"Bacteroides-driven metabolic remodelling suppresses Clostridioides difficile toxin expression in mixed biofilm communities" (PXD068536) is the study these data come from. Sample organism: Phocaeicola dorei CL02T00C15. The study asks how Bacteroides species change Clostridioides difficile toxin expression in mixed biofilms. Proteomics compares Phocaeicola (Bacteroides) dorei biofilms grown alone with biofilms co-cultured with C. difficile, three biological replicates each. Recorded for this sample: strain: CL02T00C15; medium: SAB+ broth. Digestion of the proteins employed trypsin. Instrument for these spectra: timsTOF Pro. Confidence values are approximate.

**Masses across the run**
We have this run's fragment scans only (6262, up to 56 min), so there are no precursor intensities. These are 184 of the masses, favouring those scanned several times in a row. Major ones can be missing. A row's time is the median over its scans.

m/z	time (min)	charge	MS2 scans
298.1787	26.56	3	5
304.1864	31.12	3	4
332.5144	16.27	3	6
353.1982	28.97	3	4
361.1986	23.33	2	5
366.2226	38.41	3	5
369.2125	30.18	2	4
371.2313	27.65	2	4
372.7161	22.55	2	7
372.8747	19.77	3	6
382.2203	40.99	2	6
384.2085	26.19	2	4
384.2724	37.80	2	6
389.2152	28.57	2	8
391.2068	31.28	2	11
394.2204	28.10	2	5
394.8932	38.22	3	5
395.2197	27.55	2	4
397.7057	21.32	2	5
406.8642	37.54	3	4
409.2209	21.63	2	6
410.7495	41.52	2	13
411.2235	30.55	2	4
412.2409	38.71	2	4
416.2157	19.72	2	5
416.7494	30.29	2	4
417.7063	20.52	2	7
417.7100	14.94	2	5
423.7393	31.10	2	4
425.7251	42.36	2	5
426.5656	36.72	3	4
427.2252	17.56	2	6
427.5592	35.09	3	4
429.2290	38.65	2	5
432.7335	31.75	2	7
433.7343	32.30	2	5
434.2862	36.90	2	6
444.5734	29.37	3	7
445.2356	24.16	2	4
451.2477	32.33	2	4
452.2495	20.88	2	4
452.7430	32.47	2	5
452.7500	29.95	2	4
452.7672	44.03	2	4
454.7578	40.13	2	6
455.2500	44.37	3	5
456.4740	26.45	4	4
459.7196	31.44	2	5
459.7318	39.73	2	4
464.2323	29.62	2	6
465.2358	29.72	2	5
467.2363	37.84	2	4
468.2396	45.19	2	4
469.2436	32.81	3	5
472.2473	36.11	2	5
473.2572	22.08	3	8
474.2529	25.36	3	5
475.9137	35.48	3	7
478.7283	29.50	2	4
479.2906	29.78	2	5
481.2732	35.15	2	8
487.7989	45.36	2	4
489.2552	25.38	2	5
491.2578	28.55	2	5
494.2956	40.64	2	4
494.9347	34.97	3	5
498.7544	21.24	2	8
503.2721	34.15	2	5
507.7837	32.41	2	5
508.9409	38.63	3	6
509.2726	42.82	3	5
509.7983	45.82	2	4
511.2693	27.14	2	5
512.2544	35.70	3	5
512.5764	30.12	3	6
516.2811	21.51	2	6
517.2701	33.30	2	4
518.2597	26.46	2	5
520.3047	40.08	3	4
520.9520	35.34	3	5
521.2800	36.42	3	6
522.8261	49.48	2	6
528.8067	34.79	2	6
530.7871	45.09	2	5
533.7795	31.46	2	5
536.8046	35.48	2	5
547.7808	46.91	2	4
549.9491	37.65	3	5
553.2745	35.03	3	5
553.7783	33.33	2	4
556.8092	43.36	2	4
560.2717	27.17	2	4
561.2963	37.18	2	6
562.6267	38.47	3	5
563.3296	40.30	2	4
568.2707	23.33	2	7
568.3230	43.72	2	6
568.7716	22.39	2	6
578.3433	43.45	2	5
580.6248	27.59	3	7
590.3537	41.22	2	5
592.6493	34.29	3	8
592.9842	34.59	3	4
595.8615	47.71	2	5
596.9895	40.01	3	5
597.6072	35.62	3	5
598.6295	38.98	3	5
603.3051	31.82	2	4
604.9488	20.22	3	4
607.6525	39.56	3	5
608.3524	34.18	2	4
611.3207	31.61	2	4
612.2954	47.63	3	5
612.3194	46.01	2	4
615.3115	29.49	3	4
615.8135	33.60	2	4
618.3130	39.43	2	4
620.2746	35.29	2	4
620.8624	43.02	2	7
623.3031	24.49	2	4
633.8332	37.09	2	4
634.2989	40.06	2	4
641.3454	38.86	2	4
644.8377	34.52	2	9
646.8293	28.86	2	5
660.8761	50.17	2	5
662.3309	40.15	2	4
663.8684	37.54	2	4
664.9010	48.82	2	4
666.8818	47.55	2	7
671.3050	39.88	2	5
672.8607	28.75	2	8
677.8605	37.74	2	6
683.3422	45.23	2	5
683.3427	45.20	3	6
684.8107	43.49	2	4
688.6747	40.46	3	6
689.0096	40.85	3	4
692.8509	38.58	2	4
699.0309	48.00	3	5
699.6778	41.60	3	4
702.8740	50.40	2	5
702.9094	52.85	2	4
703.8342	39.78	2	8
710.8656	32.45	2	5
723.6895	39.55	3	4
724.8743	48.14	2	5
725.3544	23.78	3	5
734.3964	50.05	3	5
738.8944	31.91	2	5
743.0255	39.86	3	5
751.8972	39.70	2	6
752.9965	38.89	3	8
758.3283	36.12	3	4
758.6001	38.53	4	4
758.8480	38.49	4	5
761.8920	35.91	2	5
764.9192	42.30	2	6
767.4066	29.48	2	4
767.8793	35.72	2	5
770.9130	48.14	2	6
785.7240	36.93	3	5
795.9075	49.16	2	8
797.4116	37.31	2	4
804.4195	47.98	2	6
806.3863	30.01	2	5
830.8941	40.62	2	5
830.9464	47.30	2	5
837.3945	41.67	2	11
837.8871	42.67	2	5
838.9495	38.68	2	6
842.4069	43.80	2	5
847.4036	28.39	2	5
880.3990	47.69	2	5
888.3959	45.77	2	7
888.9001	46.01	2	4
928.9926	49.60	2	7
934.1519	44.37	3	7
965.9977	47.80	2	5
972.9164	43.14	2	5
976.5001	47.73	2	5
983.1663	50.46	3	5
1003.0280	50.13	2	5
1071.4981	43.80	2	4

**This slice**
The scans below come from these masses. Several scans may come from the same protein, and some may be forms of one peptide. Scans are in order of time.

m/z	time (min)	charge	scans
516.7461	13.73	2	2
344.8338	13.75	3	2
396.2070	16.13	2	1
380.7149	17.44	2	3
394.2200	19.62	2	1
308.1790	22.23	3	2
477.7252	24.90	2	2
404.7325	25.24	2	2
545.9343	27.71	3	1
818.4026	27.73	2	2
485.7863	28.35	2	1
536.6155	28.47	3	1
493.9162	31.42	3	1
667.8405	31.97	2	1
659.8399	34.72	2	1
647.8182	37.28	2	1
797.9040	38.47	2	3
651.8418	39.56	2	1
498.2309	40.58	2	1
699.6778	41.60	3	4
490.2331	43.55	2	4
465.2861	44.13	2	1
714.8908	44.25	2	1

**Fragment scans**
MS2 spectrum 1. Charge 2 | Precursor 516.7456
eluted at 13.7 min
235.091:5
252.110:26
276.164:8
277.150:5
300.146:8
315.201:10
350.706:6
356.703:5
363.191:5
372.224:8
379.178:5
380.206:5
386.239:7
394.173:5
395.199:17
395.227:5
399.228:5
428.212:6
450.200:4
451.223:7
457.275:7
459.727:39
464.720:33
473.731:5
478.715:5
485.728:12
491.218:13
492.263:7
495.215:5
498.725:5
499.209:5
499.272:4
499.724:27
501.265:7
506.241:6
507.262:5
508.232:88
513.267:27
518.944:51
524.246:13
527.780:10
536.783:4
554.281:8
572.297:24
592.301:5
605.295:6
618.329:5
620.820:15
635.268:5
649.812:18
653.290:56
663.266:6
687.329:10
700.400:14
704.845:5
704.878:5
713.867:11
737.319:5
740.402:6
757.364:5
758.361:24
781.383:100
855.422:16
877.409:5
Matches:
- NHKEEGYR, 0.99
What each peak is: {"252.110": "b_2", "380.206": "b_3", "395.199": "y_3", "459.727": "y_7++", "506.241": "y_4-H2O", "508.232": "p-NH3++", "524.246": "y_4", "653.290": "y_5", "781.383": "y_6"}

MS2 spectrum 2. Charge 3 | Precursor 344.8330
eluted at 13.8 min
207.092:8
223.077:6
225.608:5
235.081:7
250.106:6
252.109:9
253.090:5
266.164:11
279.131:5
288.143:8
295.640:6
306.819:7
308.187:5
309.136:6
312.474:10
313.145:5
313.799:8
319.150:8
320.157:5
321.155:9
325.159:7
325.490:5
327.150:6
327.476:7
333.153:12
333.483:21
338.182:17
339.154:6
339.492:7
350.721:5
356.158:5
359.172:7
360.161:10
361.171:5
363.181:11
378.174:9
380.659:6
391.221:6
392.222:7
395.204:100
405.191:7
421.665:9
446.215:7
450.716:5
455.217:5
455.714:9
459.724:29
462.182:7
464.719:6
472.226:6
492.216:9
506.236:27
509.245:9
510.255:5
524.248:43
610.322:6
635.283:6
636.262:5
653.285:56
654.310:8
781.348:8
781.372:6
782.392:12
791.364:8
The same neutral mass as scan 1, at another charge and at about the same time. The peaks in common include scan 1's b_2, y_3, y_4, y_5, y_6 and y_7++.
Matches:
- NHKEEGYR, 0.99
What each peak is: {"235.081": "b_2-NH3", "252.109": "b_2", "306.819": "y_7+++", "321.155": "y_2-NH3", "327.150": "y_5++", "338.182": "y_2", "339.154": "p-NH3+++", "339.492": "p-NH3+++ isotope", "363.181": "b_3-NH3", "378.174": "y_3-NH3", "395.204": "y_3", "450.716": "y_7-H2O++", "459.724": "y_7++", "492.216": "b_4-NH3", "506.236": "y_4-H2O", "509.245": "b_4", "524.248": "y_4", "635.283": "y_5-H2O", "636.262": "y_5-NH3", "653.285": "y_5", "781.372": "y_6"}

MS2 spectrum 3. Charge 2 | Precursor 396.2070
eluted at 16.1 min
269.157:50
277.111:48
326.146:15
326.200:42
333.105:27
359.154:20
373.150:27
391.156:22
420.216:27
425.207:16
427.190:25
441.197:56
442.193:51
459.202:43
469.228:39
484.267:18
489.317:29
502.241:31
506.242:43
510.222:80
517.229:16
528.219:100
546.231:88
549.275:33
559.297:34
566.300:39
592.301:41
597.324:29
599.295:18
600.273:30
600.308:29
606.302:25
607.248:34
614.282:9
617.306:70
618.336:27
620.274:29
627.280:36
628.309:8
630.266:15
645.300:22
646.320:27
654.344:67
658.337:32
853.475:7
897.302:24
Matches:
- HGYTSVK, 0.98
What each peak is: {"459.202": "b_4", "528.219": "b_5-H2O", "546.231": "b_5", "597.324": "y_5", "617.306": "a_6", "645.300": "b_6", "654.344": "y_6"}

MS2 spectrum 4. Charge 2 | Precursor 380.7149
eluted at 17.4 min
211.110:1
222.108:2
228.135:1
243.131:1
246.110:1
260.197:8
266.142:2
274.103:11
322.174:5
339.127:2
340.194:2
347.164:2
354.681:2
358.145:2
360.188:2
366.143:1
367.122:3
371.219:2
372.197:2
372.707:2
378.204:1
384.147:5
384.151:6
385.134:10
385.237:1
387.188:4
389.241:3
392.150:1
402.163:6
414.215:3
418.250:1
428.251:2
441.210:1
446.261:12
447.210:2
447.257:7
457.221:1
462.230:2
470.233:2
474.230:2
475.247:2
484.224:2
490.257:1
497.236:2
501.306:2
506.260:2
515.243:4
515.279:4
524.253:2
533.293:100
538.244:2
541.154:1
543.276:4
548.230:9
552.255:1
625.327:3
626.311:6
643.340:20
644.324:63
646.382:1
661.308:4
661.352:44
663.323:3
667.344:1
Matches:
- VQSGELK, 0.99
What each peak is: {"211.110": "b_2-NH3", "228.135": "b_2", "260.197": "y_2", "274.103": "int SGE", "322.174": "y_6-H2O++", "372.197": "p-NH3++", "387.188": "int SGEL", "389.241": "y_3", "402.163": "int QSGE", "428.251": "y_4-H2O", "446.261": "y_4", "515.279": "y_5-H2O", "533.293": "y_5", "643.340": "y_6-H2O", "644.324": "y_6-NH3", "661.352": "y_6"}

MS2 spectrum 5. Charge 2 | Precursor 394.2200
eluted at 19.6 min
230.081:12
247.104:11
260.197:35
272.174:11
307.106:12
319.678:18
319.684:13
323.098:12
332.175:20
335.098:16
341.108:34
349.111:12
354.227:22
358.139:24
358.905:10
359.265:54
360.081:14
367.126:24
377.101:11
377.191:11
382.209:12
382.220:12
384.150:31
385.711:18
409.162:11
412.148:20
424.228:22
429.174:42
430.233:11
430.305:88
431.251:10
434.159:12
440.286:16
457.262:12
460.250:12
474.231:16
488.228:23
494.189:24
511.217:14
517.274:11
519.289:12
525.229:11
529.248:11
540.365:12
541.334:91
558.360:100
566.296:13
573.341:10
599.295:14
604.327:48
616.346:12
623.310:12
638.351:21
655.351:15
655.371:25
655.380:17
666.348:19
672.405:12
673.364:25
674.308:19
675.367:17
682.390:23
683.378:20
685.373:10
Matches:
- DNQAVIK, 0.98
What each peak is: {"230.081": "b_2", "260.197": "y_2", "341.108": "b_3-NH3", "358.139": "b_3", "359.265": "y_3", "385.711": "p-NH3++", "412.148": "b_4-NH3", "429.174": "b_4", "430.305": "y_4", "511.217": "b_5-NH3", "541.334": "y_5-NH3", "558.360": "y_5", "623.310": "b_6-H2O", "655.380": "y_6-NH3", "672.405": "y_6"}

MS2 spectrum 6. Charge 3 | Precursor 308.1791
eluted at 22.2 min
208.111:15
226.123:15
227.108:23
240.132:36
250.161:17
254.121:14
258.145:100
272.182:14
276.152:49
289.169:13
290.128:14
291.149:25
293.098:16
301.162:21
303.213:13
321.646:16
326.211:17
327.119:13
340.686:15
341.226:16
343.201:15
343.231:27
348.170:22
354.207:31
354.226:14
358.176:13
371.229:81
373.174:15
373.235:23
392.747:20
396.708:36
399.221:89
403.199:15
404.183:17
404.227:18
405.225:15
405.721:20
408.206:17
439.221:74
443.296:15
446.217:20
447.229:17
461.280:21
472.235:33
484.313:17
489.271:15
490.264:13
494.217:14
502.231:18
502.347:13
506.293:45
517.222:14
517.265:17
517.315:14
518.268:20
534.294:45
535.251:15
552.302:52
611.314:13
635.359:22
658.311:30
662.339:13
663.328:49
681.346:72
Matches:
- IKELYEK, 0.95
What each peak is: {"258.145": "y_2-H2O", "276.152": "y_2", "343.231": "a_3", "371.229": "b_3", "396.708": "y_6-NH3++", "405.225": "y_6++", "439.221": "y_3", "484.313": "b_4", "534.294": "y_4-H2O", "552.302": "y_4", "663.328": "y_5-H2O", "681.346": "y_5"}

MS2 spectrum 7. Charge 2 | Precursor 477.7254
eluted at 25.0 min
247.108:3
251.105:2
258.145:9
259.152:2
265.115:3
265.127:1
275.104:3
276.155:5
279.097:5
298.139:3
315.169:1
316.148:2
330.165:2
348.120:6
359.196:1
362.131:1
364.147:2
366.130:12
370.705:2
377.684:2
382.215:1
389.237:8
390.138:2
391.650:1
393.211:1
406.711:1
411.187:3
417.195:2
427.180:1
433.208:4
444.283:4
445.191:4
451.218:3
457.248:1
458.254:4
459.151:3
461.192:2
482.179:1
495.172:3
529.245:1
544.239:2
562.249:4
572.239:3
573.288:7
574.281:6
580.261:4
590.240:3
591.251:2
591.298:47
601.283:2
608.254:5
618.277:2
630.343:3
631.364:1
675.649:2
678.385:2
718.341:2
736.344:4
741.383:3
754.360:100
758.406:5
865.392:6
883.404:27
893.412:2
Matches:
- AEYDSLEK, 0.99
What each peak is: {"258.145": "y_2-H2O", "276.155": "y_2", "279.097": "int YD", "298.139": "int DSL-H2O", "316.148": "int DSL", "330.165": "int SLE", "348.120": "int YDS-H2O", "364.147": "b_3", "366.130": "int YDS", "377.684": "y_6++", "389.237": "y_3", "445.191": "int DSLE", "495.172": "int EYDS", "573.288": "y_5-H2O", "591.298": "y_5", "736.344": "y_6-H2O", "754.360": "y_6", "865.392": "y_7-H2O", "883.404": "y_7"}

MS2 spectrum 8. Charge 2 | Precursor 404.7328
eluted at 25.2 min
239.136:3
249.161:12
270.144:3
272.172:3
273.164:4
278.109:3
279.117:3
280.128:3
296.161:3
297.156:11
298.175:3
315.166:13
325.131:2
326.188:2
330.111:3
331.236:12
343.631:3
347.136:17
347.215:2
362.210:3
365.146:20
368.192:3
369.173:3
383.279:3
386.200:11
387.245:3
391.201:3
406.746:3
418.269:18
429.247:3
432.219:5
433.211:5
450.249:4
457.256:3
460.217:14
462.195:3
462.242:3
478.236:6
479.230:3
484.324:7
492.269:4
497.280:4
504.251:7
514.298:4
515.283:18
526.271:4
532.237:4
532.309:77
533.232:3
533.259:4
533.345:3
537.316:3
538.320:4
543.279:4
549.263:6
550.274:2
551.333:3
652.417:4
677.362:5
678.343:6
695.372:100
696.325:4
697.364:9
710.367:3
Matches:
- LYNSLAK, 0.95
What each peak is: {"249.161": "a_2", "297.156": "int NSL-H2O", "315.166": "int NSL", "331.236": "y_3", "347.136": "int YNS-H2O", "365.146": "int YNS", "391.201": "b_3", "418.269": "y_4", "460.217": "b_4-H2O", "478.236": "b_4", "514.298": "y_5-H2O", "515.283": "y_5-NH3", "532.309": "y_5", "677.362": "y_6-H2O", "678.343": "y_6-NH3", "695.372": "y_6"}

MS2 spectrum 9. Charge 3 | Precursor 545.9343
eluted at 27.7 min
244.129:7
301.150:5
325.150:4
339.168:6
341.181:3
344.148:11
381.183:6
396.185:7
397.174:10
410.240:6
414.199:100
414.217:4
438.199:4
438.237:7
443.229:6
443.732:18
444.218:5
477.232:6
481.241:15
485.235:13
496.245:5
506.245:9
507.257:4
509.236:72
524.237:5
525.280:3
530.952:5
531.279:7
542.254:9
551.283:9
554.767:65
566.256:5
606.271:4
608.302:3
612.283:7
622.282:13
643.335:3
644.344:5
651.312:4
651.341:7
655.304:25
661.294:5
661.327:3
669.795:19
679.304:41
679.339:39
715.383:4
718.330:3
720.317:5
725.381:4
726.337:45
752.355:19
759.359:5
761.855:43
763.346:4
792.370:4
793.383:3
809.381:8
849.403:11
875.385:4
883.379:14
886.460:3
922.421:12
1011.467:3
Matches:
- LAIDDPKYNENESK, 0.99
What each peak is: {"341.181": "int DPK", "344.148": "int IDD", "477.232": "y_4", "506.245": "y_8++", "554.767": "y_9++", "606.271": "y_5", "612.283": "y_10++", "669.795": "y_11++", "720.317": "y_6", "726.337": "y_12++", "761.855": "y_13++", "883.379": "y_7", "1011.467": "y_8"}

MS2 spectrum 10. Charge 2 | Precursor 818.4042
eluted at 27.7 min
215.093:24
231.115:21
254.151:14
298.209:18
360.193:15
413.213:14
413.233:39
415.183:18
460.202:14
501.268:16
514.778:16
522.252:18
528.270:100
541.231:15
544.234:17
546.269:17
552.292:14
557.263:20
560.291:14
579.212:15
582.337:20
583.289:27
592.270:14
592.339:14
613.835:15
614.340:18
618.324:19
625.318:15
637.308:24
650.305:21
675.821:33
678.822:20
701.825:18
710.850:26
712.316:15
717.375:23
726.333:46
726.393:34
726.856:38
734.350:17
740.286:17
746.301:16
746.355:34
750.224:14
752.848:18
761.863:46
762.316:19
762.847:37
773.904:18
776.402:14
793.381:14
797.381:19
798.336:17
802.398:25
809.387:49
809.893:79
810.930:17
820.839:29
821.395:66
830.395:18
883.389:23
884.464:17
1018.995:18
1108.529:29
The same neutral mass as scan 9, in a different charge state and at about the same time. Recurring here: scan 9's y_7, y_12++ and y_13++.
Matches:
- LAIDDPKYNENESK, 0.90
What each peak is: {"298.209": "b_3", "413.233": "b_4", "415.183": "int AIDD", "460.202": "y_4-NH3", "528.270": "b_5", "625.318": "b_6", "637.308": "b_11++", "701.825": "b_12++", "726.333": "y_12++", "752.848": "y_13-H2O++", "761.863": "y_13++", "809.387": "p-H2O++", "809.893": "p-NH3++", "883.389": "y_7", "1108.529": "y_9"}

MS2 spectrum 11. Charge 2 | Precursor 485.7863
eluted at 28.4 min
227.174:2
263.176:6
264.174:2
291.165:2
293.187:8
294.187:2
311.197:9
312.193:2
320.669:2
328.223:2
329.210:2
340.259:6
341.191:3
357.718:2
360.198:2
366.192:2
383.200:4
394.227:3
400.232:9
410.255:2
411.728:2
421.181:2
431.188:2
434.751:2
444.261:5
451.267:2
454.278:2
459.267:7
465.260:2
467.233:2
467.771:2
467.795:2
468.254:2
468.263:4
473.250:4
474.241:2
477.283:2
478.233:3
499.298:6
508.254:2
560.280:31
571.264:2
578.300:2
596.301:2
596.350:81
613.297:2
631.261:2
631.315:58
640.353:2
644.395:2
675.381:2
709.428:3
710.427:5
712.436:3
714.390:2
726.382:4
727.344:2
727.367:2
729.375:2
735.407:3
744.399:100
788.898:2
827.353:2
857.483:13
Matches:
- IILASNSPR, 0.99
What each peak is: {"227.174": "b_2", "340.259": "b_3", "341.191": "y_3-H2O", "473.250": "y_4", "560.280": "y_5", "631.315": "y_6", "726.382": "y_7-H2O", "727.367": "y_7-NH3", "744.399": "y_7", "857.483": "y_8"}

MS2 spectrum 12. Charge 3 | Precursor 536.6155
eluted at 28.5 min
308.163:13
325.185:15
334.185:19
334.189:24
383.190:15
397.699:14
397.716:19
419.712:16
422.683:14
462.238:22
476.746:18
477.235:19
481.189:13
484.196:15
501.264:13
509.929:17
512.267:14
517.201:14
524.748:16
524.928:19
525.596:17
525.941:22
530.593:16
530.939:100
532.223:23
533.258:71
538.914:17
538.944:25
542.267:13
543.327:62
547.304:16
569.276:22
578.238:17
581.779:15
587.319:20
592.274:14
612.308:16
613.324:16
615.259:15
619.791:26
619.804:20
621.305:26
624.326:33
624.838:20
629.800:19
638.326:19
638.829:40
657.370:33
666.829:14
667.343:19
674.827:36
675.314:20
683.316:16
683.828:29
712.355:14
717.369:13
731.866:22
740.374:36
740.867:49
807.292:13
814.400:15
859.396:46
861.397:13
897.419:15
Matches:
- KLQTDNNHNPLWK, 0.99
What each peak is: {"325.185": "int NPL", "397.716": "y_6++", "524.748": "b_9-NH3++", "530.939": "p-NH3+++", "533.258": "b_9++", "543.327": "y_4", "569.276": "y_9++", "581.779": "b_10++", "619.804": "y_10++", "638.326": "b_11++", "657.370": "y_5", "674.827": "y_11-H2O++", "675.314": "y_11-NH3++", "683.828": "y_11++", "731.866": "y_12-NH3++", "740.374": "y_12++", "814.400": "b_7"}

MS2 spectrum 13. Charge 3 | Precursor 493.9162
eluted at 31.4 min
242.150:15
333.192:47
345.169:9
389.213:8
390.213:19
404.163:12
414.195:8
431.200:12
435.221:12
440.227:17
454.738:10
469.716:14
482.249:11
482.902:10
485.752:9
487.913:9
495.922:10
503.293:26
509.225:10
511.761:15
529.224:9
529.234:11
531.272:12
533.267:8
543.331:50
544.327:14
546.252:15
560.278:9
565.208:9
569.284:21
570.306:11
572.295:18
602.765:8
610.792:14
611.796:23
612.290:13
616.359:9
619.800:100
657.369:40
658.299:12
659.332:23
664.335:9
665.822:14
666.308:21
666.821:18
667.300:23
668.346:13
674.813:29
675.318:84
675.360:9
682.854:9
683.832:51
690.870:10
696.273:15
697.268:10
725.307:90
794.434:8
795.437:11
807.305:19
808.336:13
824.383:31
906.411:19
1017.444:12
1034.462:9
Relative to scan 12, this peptide measures about 128.10 Da lighter. Recurring here: that scan's y_4, y_5, y_9++, y_10++ and y_11++.
Matches:
- LQTDNNHNPLWK, 0.99
What each peak is: {"242.150": "b_2", "333.192": "y_2", "389.213": "y_6-NH3++", "454.738": "y_7++", "487.913": "p-H2O+++", "509.225": "b_9-NH3++", "511.761": "y_8++", "543.331": "y_4", "560.278": "y_9-H2O++", "569.284": "y_9++", "610.792": "y_10-H2O++", "619.800": "y_10++", "657.369": "y_5", "674.813": "y_11-H2O++", "675.318": "y_11-NH3++", "683.832": "y_11++", "794.434": "y_6", "1017.444": "b_9-NH3", "1034.462": "b_9"}

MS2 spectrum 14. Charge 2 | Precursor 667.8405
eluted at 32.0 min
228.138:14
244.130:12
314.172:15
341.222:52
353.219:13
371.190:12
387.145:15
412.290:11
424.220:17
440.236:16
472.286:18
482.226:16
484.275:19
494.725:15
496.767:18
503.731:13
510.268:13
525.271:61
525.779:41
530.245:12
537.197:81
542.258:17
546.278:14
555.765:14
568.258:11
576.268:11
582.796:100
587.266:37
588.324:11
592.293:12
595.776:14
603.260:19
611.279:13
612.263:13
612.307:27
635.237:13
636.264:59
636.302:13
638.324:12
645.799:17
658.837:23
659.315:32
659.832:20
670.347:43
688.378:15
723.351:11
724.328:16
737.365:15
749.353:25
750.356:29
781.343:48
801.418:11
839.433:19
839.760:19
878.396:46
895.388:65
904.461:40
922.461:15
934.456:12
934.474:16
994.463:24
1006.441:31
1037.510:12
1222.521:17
Matches:
- LNLVNGGGDAYNK, 0.99
What each peak is: {"228.138": "b_2", "244.130": "y_2-NH3", "341.222": "b_3", "424.220": "y_3", "658.837": "p-H2O++", "659.315": "p-NH3++", "724.328": "y_7", "781.343": "y_8", "895.388": "y_9", "994.463": "y_10"}

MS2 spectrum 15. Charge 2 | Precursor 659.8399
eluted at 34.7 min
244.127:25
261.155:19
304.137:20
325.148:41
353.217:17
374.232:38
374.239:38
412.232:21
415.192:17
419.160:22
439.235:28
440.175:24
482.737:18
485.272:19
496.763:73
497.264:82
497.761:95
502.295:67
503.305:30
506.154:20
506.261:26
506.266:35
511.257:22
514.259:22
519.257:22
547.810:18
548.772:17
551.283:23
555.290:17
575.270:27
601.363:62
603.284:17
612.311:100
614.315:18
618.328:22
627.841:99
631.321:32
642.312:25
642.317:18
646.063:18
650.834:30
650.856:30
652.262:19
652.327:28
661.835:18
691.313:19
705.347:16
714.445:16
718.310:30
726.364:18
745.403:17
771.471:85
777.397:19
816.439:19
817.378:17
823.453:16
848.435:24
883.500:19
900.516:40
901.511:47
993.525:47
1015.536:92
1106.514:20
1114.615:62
Matches:
- GM(+15.99)VDEGLVQINK, 0.99
What each peak is: {"244.127": "y_2-NH3", "261.155": "y_2", "304.137": "b_3", "374.239": "y_3", "419.160": "b_4", "485.272": "y_4-NH3", "502.295": "y_4", "601.363": "y_5", "627.841": "p-CH4SO++", "631.321": "y_11++", "650.834": "p-H2O++", "714.445": "y_6", "718.310": "b_7", "771.471": "y_7", "817.378": "b_8", "883.500": "y_8-NH3", "900.516": "y_8", "1015.536": "y_9", "1114.615": "y_10"}

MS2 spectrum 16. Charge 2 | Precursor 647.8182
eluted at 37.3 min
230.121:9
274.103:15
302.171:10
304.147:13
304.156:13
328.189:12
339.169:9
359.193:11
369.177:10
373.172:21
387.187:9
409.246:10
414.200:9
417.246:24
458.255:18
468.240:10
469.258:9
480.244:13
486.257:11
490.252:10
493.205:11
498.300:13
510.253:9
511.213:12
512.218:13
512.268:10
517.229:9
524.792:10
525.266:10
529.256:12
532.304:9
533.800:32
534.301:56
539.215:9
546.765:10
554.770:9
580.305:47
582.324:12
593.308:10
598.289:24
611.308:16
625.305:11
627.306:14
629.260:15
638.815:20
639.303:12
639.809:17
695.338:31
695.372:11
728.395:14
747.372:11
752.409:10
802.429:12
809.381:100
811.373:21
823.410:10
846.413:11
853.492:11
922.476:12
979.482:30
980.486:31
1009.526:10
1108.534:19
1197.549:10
Matches:
- VSEGINDYLER, 0.99
What each peak is: {"274.103": "int SEG", "304.156": "y_2", "339.169": "y_5-H2O++", "373.172": "b_4", "387.187": "int SEGI", "414.200": "int EGIN", "417.246": "y_3", "468.240": "b_5-H2O", "486.257": "b_5", "490.252": "y_8++", "554.770": "y_9++", "580.305": "y_4", "598.289": "y_10++", "638.815": "p-H2O++", "639.303": "p-NH3++", "639.809": "p-NH3++ isotope", "695.338": "y_5", "809.381": "y_6", "922.476": "y_7", "979.482": "y_8", "980.486": "y_8 isotope", "1108.534": "y_9"}

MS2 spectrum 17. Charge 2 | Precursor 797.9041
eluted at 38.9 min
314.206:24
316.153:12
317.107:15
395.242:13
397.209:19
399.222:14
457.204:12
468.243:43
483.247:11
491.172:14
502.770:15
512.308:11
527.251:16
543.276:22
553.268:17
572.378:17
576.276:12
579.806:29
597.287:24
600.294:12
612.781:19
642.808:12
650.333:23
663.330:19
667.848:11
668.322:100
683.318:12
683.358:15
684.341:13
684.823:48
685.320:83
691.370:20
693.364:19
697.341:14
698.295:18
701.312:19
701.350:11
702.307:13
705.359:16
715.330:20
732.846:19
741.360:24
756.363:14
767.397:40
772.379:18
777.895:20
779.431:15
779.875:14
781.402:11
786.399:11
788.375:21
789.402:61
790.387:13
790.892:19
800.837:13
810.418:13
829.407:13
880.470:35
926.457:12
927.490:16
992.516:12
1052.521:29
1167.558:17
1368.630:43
Matches:
- IISNN(+0.98)GDLVAEAYSK, 0.98
What each peak is: {"314.206": "b_3", "317.107": "int SNN(+0.98)", "397.209": "y_3", "399.222": "int DLVA", "468.243": "y_4", "543.276": "b_5", "597.287": "y_5", "600.294": "b_6", "668.322": "y_6", "684.823": "y_13++", "698.295": "b_7-NH3", "715.330": "b_7", "732.846": "y_14-NH3++", "741.360": "y_14++", "767.397": "y_7", "789.402": "p-NH3++", "880.470": "y_8", "927.490": "b_9", "1052.521": "y_10", "1167.558": "y_11", "1368.630": "y_13"}

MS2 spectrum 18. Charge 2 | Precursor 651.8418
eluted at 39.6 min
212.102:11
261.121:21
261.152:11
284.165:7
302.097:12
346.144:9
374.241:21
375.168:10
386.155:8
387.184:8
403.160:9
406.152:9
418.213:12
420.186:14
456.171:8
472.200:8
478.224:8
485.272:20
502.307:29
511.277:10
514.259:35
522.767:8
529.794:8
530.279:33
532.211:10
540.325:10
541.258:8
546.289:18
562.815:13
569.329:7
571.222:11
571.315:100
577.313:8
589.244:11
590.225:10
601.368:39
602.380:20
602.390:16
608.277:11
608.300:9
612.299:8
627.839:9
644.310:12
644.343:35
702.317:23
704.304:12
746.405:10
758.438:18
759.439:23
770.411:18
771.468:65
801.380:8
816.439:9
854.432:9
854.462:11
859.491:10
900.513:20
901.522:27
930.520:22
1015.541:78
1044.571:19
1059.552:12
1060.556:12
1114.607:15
Compared with scan 15, the neutral mass is about 16.00 Da lighter. Recurring here: scan 15's y_2, y_3, y_4, y_5, y_7, y_8, y_9 and y_10. Moved by the same mass: that scan's b_4 to 403.160, b_7 to 702.317, b_8 to 801.380.
Matches:
- GMVDEGLVQINK, 0.99
What each peak is: {"261.152": "y_2", "302.097": "int DEG", "346.144": "int MVD", "374.241": "y_3", "375.168": "a_4", "403.160": "b_4", "485.272": "y_4-NH3", "502.307": "y_4", "532.211": "b_5", "571.222": "b_6-H2O", "601.368": "y_5", "702.317": "b_7", "771.468": "y_7", "801.380": "b_8", "900.513": "y_8", "1015.541": "y_9", "1114.607": "y_10"}

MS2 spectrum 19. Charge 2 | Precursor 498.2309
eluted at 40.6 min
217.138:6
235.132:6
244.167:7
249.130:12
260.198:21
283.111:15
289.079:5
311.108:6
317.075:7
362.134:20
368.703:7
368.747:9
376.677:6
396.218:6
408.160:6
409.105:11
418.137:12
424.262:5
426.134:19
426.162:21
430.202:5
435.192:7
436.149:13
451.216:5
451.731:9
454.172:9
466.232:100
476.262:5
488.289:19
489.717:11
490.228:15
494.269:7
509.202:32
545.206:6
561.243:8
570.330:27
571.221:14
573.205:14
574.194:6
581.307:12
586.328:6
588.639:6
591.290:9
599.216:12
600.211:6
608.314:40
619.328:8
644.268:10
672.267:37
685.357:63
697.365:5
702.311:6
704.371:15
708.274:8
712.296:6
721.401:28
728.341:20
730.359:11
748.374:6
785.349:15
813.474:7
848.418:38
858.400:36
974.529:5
Matches:
- M(+15.99)YDFYLK, 0.99
What each peak is: {"260.198": "y_2", "283.111": "a_2", "311.108": "b_2", "362.134": "b_3-CH4SO", "426.134": "b_3", "466.232": "p-CH4SO++", "489.717": "p-NH3++", "509.202": "b_4-CH4SO", "545.206": "a_4", "570.330": "y_4", "573.205": "b_4", "672.267": "b_5-CH4SO", "685.357": "y_5", "785.349": "b_6-CH4SO", "848.418": "y_6"}

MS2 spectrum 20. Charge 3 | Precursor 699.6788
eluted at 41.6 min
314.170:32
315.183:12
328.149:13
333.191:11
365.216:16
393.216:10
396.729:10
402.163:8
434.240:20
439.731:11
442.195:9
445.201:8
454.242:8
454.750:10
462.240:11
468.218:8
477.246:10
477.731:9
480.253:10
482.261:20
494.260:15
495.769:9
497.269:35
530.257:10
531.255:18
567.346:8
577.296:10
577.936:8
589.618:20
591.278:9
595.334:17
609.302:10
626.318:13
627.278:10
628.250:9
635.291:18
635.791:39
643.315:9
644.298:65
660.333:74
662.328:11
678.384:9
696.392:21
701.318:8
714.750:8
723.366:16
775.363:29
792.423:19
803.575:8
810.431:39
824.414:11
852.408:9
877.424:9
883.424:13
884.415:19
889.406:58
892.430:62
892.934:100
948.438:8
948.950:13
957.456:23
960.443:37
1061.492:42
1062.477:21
Matches:
- AIEPALTNPETANDPETWK, 0.99
What each peak is: {"314.170": "b_3", "315.183": "y_2-H2O", "328.149": "int PET", "333.191": "y_2", "393.216": "b_4-H2O", "402.163": "int TAND", "434.240": "y_3", "442.195": "int TNPE", "445.201": "y_7++", "482.261": "b_5", "497.269": "int PALTN", "531.255": "y_9++", "635.291": "y_11-H2O++", "635.791": "y_11-NH3++", "643.315": "y_5-NH3", "644.298": "y_11++", "660.333": "y_5", "678.384": "b_7-H2O", "696.392": "b_7", "701.318": "y_12++", "775.363": "y_6", "792.423": "b_8-H2O", "810.431": "b_8", "883.424": "y_16-H2O++", "889.406": "y_7", "892.430": "y_16++", "892.934": "y_16++ isotope", "948.438": "y_17-NH3++", "960.443": "y_8", "1061.492": "y_9"}

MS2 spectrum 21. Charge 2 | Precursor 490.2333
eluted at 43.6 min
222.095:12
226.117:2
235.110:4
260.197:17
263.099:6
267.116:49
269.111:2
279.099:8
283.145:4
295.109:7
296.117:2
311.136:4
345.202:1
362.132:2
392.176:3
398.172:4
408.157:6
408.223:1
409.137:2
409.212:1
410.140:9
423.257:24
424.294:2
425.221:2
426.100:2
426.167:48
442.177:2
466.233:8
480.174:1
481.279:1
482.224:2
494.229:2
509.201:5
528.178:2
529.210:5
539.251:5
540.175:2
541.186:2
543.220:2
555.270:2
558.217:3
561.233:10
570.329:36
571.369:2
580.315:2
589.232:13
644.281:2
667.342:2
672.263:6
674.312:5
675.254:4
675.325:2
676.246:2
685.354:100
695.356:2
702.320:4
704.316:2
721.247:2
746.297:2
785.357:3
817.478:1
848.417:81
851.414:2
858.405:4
Against scan 19, the neutral mass is about 16.00 Da lighter. Recurring here: that scan's y_2, y_4, y_5 and y_6. Shifted by that mass: scan 19's b_2 to 295.109, b_3 to 410.140.
Matches:
- MYDFYLK, 0.99
What each peak is: {"260.197": "y_2", "267.116": "a_2", "279.099": "int YD", "283.145": "int FY-CO", "295.109": "b_2", "311.136": "int FY", "410.140": "b_3", "423.257": "y_3", "426.167": "int YDF", "539.251": "int DFYL", "570.329": "y_4", "589.232": "int YDFY", "667.342": "y_5-H2O", "685.354": "y_5", "848.417": "y_6"}

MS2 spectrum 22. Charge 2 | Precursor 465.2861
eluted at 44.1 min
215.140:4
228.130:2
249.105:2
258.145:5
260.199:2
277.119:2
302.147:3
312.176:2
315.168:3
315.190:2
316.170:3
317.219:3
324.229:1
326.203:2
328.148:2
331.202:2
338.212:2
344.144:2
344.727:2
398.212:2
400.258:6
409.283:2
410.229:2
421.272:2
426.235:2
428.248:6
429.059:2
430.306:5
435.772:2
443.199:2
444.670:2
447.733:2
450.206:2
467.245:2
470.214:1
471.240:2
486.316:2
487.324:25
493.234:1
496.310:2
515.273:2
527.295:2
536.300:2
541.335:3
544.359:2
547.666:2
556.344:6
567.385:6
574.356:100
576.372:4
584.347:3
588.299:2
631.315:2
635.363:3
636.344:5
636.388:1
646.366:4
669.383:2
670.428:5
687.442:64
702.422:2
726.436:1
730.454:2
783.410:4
Matches:
- ELLSGLGIK, 0.99
What each peak is: {"215.140": "a_2", "258.145": "int LSG", "260.199": "y_2", "315.168": "int SGLG", "317.219": "y_3", "338.212": "b_3-H2O", "430.306": "y_4", "487.324": "y_5", "556.344": "y_6-H2O", "574.356": "y_6", "687.442": "y_7"}

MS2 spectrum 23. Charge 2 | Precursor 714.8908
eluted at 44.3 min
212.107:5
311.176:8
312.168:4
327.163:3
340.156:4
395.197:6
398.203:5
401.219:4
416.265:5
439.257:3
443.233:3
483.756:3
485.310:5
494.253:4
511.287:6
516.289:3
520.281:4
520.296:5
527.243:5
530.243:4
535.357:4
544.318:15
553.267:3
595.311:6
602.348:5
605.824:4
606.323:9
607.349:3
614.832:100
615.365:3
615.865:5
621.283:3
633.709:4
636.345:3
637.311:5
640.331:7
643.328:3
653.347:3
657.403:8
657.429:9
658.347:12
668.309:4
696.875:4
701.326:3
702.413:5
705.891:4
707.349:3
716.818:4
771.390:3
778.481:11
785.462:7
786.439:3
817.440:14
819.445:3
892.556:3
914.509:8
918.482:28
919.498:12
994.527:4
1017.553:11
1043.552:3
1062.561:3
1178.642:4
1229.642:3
Matches:
- LSPNVTDITEIAR, 0.99
What each peak is: {"395.197": "b_4-NH3", "398.203": "int SPNV", "494.253": "b_5-NH3", "511.287": "b_5", "527.243": "int PNVTD", "595.311": "b_6-NH3", "605.824": "y_11-H2O++", "606.323": "y_11-NH3++", "614.832": "y_11++", "640.331": "int PNVTDI", "658.347": "y_12++", "702.413": "y_6", "705.891": "p-H2O++", "817.440": "y_7", "918.482": "y_8", "1017.553": "y_9"}

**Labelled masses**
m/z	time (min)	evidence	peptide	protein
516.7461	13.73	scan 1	NHKEEGYR	Tetratricopeptide repeat protein (A0A076JAR5)
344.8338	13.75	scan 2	NHKEEGYR	Tetratricopeptide repeat protein (A0A076JAR5)
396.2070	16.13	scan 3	HGYTSVK	pyrD
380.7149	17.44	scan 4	VQSGELK	Tetratricopeptide repeat protein (A0A076JAR5)
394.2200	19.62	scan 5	DNQAVIK	Tetratricopeptide repeat protein (A0A076JAR5)
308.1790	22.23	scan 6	IKELYEK	Tetratricopeptide repeat protein (A0A076JAR5)
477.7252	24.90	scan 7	AEYDSLEK	Tetratricopeptide repeat protein (A0A076JAR5)
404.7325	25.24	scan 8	LYNSLAK	Tetratricopeptide repeat protein (A0A076JAR5)
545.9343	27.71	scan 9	LAIDDPKYNENESK	Tetratricopeptide repeat protein (A0A076JAR5)
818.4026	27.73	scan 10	LAIDDPKYNENESK	Tetratricopeptide repeat protein (A0A076JAR5)
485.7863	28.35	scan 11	IILASNSPR	maf
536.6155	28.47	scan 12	KLQTDNNHNPLWK	Aminopeptidase (A0AA37NMY9)
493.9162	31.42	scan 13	LQTDNNHNPLWK	Aminopeptidase (A0AA37NMY9)
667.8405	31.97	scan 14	LNLVNGGGDAYNK	Tetratricopeptide repeat protein (A0A076JAR5)
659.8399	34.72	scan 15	GM(+15.99)VDEGLVQINK	Tetratricopeptide repeat protein (A0A076JAR5)
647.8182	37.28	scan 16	VSEGINDYLER	pyrD
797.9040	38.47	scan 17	IISNN(+0.98)GDLVAEAYSK	Tetratricopeptide repeat protein (A0A076JAR5)
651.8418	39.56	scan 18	GMVDEGLVQINK	Tetratricopeptide repeat protein (A0A076JAR5)
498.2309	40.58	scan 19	M(+15.99)YDFYLK	Tetratricopeptide repeat protein (A0A076JAR5)
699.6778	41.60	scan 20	AIEPALTNPETANDPETWK	Tetratricopeptide repeat protein (A0A076JAR5)
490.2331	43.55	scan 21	MYDFYLK	Tetratricopeptide repeat protein (A0A076JAR5)
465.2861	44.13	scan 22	ELLSGLGIK	maf
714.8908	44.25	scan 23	LSPNVTDITEIAR	pyrD

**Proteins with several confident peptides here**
- Scans 1, 2, 4, 5, 6, 7, 8, 9, 10, 14, 15, 17, 18, 19, 20 and 21: 12 peptides of Tetratricopeptide repeat protein (CE91St7_37060, A0A076JAR5). These scans cover residues 40-58, 87-100, 109-115, 132-144, 194-200, 207-214, 263-274, 308-322, 341-361 and 394-401 of its 405 residues.
- Scans 3, 16 and 23: 3 peptides of Dihydroorotate dehydrogenase (pyrD, A0A5C6L6T5). These scans cover residues 166-178 and 278-295 of its 303 residues.
- Scans 11 and 22: 2 peptides of dTTP/UTP pyrophosphatase (maf, A0A5C6LGZ3). These scans cover residues 10-18 and 21-29 of its 193 residues.
- Scans 12 and 13: 2 peptides of Aminopeptidase (CE91St7_24090, A0AA37NMY9). These scans cover residues 173-185 of its 415 residues.